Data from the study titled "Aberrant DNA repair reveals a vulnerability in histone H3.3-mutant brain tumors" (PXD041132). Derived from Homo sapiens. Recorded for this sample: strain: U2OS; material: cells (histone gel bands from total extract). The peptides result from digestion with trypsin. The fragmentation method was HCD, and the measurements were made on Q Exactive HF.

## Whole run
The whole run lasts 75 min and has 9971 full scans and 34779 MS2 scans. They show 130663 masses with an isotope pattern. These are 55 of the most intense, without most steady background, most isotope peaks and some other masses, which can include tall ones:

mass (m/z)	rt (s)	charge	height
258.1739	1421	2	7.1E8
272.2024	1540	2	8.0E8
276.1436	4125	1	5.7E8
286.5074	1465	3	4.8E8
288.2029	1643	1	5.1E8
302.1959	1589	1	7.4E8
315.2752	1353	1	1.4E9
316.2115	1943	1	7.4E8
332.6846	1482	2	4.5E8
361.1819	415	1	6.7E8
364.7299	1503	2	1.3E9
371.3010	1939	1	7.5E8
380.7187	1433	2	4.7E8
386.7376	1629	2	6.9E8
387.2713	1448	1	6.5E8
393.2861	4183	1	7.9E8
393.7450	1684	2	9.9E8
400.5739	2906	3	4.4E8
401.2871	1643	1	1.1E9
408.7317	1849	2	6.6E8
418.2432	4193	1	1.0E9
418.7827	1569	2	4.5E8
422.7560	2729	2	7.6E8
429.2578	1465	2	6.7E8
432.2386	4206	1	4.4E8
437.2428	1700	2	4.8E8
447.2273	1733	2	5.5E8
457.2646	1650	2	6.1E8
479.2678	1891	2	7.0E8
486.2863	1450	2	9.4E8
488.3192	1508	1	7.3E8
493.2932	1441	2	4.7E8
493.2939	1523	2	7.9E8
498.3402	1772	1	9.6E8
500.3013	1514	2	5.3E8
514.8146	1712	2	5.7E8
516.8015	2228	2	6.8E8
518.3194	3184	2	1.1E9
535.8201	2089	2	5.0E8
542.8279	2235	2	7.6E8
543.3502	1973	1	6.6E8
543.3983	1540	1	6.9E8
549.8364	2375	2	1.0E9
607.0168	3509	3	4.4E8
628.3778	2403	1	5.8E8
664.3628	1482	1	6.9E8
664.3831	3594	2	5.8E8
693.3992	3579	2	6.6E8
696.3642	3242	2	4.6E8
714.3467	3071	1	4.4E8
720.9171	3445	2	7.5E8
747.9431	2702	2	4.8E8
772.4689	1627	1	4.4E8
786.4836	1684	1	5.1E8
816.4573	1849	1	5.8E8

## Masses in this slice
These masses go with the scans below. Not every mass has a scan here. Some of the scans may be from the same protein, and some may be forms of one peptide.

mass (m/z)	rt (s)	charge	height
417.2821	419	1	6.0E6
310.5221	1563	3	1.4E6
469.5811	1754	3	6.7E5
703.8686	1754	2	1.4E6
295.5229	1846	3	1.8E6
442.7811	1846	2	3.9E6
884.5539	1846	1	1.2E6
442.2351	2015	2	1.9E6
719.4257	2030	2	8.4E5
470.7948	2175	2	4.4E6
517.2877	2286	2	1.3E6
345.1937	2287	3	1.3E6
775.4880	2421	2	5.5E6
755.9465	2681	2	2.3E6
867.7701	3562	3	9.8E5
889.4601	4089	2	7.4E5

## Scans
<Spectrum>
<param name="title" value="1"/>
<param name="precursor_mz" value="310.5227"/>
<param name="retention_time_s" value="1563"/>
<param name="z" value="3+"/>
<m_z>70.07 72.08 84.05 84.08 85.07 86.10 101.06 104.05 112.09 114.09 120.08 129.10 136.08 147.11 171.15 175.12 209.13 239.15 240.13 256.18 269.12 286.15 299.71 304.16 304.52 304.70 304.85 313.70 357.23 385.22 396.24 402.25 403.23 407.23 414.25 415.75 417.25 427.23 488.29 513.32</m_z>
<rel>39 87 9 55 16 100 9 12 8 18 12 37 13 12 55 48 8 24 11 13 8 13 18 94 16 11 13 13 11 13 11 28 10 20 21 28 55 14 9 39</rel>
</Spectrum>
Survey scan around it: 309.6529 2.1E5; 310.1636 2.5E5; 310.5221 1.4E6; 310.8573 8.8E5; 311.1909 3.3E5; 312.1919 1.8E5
Candidates: {"VREKIER": "very likely, 85%", "something else": "long shot, 15%"}
Peak identities: 175.12 (y1), 304.16 (y2), 417.25 (y3), 209.13 (y3²⁺), 415.75 (y6²⁺), 256.18 (b2), 385.22 (b3), 513.32 (b4), 313.70 (b5²⁺), 286.15 (y2-H2O), 407.23 (y6-NH3²⁺), 239.15 (b2-NH3), 304.70 (b5-H2O²⁺), 357.23 (a3), 304.52 (p-H2O³⁺), 304.85 (p-NH3³⁺), 396.24 (int. REK-H2O), 414.25 (int. REK), 72.08 (Imm-V), 84.05 (Imm-E-H2O), 84.08 (Imm-K-NH3), 86.10 (Imm-L/I), 112.09 (Imm-R-NH3)

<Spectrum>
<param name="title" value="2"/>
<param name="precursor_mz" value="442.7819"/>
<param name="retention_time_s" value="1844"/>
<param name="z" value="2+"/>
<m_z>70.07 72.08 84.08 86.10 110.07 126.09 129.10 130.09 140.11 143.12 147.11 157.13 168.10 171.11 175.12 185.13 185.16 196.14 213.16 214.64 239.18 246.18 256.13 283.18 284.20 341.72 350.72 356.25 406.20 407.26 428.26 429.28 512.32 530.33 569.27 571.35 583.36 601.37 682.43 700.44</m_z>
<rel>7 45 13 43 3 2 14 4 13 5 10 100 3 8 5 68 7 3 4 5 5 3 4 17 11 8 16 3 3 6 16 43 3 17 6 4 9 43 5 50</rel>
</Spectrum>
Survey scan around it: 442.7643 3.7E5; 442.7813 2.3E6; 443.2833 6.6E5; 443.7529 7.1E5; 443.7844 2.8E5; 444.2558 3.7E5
Candidates: {"ALVATPGKK": "near certain, 99%"}
Peak identities: 147.11 (y1), 429.28 (y4), 530.33 (y5), 601.37 (y6), 700.44 (y7), 350.72 (y7²⁺), 407.26 (y8²⁺), 185.13 (b2), 284.20 (b3), 129.10 (y1-H2O), 130.09 (y1-NH3), 512.32 (y5-H2O), 583.36 (y6-H2O), 682.43 (y7-H2O), 341.72 (y7-H2O²⁺), 157.13 (a2), 143.12 (int. VA-CO), 171.11 (int. VA), 185.16 (int. LV-CO), 213.16 (int. LV), 256.13 (int. TPG), 283.18 (int. PGK), 70.07 (Imm-P), 72.08 (Imm-V), 84.08 (Imm-K-NH3), 86.10 (Imm-L/I)

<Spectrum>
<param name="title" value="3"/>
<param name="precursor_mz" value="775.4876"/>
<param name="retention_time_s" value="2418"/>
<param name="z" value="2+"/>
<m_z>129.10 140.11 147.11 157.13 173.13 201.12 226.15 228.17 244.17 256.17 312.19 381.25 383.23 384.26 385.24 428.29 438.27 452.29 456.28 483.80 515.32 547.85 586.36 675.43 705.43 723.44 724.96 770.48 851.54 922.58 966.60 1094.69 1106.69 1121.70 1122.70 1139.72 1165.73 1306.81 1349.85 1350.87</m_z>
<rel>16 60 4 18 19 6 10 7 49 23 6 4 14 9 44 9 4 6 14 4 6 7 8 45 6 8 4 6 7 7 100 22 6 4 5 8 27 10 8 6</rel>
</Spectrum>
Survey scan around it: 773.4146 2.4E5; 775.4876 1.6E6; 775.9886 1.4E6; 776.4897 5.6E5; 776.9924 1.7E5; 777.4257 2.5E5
Candidates: unknown

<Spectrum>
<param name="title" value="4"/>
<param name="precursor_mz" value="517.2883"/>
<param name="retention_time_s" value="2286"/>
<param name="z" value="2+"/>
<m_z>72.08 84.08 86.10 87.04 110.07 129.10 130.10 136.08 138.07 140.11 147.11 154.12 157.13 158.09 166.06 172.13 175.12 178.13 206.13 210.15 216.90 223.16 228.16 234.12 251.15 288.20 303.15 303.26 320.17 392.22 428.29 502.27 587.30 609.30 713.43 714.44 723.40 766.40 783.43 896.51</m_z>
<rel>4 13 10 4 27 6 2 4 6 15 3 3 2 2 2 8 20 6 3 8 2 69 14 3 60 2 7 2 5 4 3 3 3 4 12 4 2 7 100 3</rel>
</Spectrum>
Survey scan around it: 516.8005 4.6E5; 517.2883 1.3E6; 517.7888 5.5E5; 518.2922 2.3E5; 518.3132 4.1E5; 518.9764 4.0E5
Candidates: {"HLPVFQHR": "very likely, 95%"}
Peak identities: 175.12 (y1), 587.30 (y4), 783.43 (y6), 392.22 (y6²⁺), 896.51 (y7), 251.15 (b2), 158.09 (y1-NH3), 766.40 (y6-NH3), 223.16 (a2), 72.08 (Imm-V), 86.10 (Imm-L/I), 110.07 (Imm-H)

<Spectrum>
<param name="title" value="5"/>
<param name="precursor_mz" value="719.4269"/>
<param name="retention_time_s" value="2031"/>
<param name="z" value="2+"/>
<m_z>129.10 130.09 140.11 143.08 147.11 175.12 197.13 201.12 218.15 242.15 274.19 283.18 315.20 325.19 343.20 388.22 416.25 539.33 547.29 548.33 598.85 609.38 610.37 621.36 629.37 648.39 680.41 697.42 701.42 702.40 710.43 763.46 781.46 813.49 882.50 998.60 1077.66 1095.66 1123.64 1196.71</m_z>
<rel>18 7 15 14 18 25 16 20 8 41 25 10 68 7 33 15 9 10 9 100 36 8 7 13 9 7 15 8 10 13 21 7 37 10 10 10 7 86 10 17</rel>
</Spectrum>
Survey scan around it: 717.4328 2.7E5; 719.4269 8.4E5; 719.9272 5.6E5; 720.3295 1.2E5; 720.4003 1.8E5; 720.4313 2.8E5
Candidates: {"AAVTPGKK(+56.03)AAATPAK": "likely, 80%", "AAVTPGK(+56.03)KAAATPAK": "long shot, 5%"}
The fragments leave the site open.
Peak identities (best match): 147.11 (y1), 218.15 (y2), 315.20 (y3), 416.25 (y4), 629.37 (y7), 813.49 (y8), 998.60 (y10), 1095.66 (y11), 548.33 (y11²⁺), 1196.71 (y12), 598.85 (y12²⁺), 648.39 (y13²⁺), 143.08 (b2), 242.15 (b3), 343.20 (b4), 1123.64 (b12), 129.10 (y1-H2O), 130.09 (y1-NH3), 201.12 (y2-NH3), 539.33 (y11-H2O²⁺), 325.19 (b4-H2O), 710.43 (p-H2O²⁺), 283.18 (int. PGK), 609.38 (int. PGKK(+56.03)AA)

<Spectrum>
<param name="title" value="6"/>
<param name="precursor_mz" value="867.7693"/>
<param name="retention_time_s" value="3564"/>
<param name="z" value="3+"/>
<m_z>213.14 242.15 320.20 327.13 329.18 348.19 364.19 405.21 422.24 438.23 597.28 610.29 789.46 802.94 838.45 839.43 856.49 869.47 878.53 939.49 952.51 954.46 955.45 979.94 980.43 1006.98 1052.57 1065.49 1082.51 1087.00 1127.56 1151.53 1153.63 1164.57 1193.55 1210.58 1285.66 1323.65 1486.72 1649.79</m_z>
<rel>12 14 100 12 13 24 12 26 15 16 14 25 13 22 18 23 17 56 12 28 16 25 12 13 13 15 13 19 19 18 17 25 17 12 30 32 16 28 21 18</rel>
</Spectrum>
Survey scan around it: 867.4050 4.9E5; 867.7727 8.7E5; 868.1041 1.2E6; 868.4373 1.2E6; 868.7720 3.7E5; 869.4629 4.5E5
Candidates: not identified

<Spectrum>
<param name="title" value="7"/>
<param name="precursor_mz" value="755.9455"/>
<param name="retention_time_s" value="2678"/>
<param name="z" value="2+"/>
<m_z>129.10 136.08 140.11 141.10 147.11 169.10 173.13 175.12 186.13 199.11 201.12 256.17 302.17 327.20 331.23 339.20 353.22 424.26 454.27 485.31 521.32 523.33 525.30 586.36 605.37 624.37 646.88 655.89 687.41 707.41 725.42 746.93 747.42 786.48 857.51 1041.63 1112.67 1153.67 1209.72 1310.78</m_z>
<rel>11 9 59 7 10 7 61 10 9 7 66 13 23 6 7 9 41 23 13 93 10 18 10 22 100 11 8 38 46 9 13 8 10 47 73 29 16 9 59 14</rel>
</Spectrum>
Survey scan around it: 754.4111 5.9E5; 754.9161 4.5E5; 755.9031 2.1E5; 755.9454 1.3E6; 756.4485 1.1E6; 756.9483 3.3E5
Candidates: {"TVTPAK(+56.03)AVTTPGK(+56.03)K": "very likely, 90%"}
Peak identities: 147.11 (y1), 331.23 (y2), 485.31 (y4), 586.36 (y5), 687.41 (y6), 786.48 (y7), 857.51 (y8), 1041.63 (y9), 521.32 (y9²⁺), 1112.67 (y10), 1209.72 (y11), 605.37 (y11²⁺), 1310.78 (y12), 655.89 (y12²⁺), 201.12 (b2), 302.17 (b3), 725.42 (b7), 129.10 (y1-H2O), 646.88 (y12-H2O²⁺), 707.41 (b7-H2O), 454.27 (b9-H2O²⁺), 173.13 (a2), 141.10 (int. PA-CO), 169.10 (int. PA), 199.11 (int. TP), 256.17 (int. AK(+56.03)), 327.20 (int. AK(+56.03)A), 339.20 (int. PGK(+56.03)), 353.22 (int. PAK(+56.03)), 424.26 (int. PAK(+56.03)A), 523.33 (int. PAK(+56.03)AV), 624.37 (int. PAK(+56.03)AVT)

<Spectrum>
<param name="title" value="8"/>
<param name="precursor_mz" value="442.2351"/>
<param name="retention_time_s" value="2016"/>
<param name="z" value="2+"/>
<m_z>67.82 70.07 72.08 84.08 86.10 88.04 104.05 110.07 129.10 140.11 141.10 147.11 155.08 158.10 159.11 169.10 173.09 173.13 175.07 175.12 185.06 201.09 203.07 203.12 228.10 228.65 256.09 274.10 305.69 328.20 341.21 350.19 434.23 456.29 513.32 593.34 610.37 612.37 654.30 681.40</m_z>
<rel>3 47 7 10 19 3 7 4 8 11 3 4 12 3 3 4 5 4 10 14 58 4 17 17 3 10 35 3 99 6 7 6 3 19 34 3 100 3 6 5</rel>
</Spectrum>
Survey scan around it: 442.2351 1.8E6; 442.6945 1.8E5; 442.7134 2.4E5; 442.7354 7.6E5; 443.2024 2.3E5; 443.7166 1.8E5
Candidates: {"DSAPGPALR": "near certain, 99%"}
Peak identities: 175.12 (y1), 456.29 (y4), 228.65 (y4²⁺), 513.32 (y5), 610.37 (y6), 305.69 (y6²⁺), 681.40 (y7), 341.21 (y7²⁺), 203.07 (b2), 274.10 (b3), 593.34 (y6-NH3), 185.06 (b2-H2O), 256.09 (b3-H2O), 88.04 (a1), 175.07 (a2), 141.10 (int. AP-CO), 155.08 (int. PG), 169.10 (int. AP), 70.07 (Imm-P), 86.10 (Imm-L/I)

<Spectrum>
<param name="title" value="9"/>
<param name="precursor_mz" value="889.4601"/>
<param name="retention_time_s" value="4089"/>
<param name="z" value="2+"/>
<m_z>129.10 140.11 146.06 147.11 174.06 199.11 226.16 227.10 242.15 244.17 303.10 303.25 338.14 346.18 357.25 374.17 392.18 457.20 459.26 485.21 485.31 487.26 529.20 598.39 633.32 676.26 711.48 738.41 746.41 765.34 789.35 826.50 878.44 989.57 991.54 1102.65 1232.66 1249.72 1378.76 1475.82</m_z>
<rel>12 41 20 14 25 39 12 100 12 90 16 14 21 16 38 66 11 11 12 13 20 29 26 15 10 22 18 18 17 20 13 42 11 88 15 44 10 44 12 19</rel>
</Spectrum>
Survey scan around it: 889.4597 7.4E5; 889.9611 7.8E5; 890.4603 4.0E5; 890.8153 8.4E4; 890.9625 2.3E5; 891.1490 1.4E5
Candidates: {"(+42.01)-MEPEFLYDLLQLPK": "near certain, 99%"}
Peak identities: 147.11 (y1), 244.17 (y2), 357.25 (y3), 485.31 (y4), 598.39 (y5), 711.48 (y6), 826.50 (y7), 989.57 (y8), 1102.65 (y9), 1249.72 (y10), 1378.76 (y11), 1475.82 (y12), 738.41 (y12²⁺), 174.06 (b1), 303.10 (b2), 529.20 (b4), 676.26 (b5), 789.35 (b6), 129.10 (y1-H2O), 226.16 (y2-H2O), 146.06 (a1), 199.11 (int. EP-CO), 227.10 (int. EP), 242.15 (int. LQ), 374.17 (int. PEF), 392.18 (int. LYD), 487.26 (int. PEFL)

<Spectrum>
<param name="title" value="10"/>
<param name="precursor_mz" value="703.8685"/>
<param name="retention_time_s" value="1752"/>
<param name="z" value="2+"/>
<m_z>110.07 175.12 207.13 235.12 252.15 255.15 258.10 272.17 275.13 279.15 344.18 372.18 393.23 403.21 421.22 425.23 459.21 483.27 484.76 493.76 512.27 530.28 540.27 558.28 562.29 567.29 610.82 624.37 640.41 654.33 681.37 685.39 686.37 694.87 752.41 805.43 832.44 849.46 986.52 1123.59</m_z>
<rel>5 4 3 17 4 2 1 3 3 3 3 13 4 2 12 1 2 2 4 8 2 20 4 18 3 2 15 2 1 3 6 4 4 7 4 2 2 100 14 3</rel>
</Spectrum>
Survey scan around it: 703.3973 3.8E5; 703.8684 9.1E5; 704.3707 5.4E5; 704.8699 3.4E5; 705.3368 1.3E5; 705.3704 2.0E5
Candidates: {"VSPHHPAPTPNPR": "near certain, 99%"}
Peak identities: 175.12 (y1), 272.17 (y2), 483.27 (y4), 681.37 (y6), 752.41 (y7), 849.46 (y8), 425.23 (y8²⁺), 986.52 (y9), 493.76 (y9²⁺), 1123.59 (y10), 562.29 (y10²⁺), 610.82 (y11²⁺), 654.33 (y12²⁺), 421.22 (b4), 558.28 (b5), 255.15 (y2-NH3), 567.29 (y5-NH3), 832.44 (y8-NH3), 484.76 (y9-H2O²⁺), 403.21 (b4-H2O), 540.27 (b5-H2O), 393.23 (a4), 530.28 (a5), 694.87 (p-H2O²⁺), 207.13 (int. PH-CO), 235.12 (int. PH), 275.13 (int. HH), 372.18 (int. PHH), 459.21 (int. SPHH), 110.07 (Imm-H)

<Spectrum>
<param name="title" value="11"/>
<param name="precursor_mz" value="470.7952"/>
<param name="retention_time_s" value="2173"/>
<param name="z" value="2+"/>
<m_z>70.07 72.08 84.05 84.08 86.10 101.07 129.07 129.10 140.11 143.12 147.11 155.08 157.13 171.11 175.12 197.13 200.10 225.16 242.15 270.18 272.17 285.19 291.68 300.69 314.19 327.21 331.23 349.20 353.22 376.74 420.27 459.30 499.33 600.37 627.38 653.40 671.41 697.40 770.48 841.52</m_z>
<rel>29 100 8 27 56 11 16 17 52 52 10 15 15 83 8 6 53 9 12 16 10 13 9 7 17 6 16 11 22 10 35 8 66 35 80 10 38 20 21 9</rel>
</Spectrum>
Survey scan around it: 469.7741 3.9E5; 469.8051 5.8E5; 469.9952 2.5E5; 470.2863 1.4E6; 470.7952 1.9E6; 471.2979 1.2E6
Candidates: {"VAVATPAK(+56.03)K": "very likely, 90%"}
Peak identities: 147.11 (y1), 331.23 (y2), 499.33 (y4), 600.37 (y5), 300.69 (y5²⁺), 671.41 (y6), 770.48 (y7), 841.52 (y8), 171.11 (b2), 270.18 (b3), 129.10 (y1-H2O), 291.68 (y5-H2O²⁺), 653.40 (y6-H2O), 327.21 (y6-H2O²⁺), 376.74 (y7-H2O²⁺), 143.12 (a2), 242.15 (int. AVA), 353.22 (int. PAK(+56.03)), 70.07 (Imm-P), 72.08 (Imm-V), 84.08 (Imm-K-NH3)

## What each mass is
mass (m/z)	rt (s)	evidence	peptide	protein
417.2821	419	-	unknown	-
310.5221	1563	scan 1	VREKIER	UBXN1
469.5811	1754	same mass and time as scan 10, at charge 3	VSPHHPAPTPNPR	RUNX1
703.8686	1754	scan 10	VSPHHPAPTPNPR	RUNX1
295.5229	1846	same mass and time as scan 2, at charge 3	ALVATPGKK	NCL
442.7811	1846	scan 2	ALVATPGKK	NCL
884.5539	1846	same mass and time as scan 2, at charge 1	ALVATPGKK	NCL
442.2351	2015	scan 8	DSAPGPALR	EZHIP
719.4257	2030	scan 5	AAVTPGKK(+56.03)AAATPAK (site uncertain)	NCL
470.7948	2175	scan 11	VAVATPAK(+56.03)K	NCL
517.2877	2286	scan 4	HLPVFQHR	NIT1
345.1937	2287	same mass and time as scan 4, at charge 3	HLPVFQHR	NIT1
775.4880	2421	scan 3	unknown	-
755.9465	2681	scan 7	TVTPAK(+56.03)AVTTPGK(+56.03)K	NCL
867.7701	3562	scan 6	unknown	-
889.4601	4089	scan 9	(+42.01)-MEPEFLYDLLQLPK	PARVG

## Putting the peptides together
- Scans 2, 5, 7 and 11: 4 peptides of Nucleolin (NCL, P19338). These scans cover residues 72-95, 97-110 and 117-125 of its 710 residues.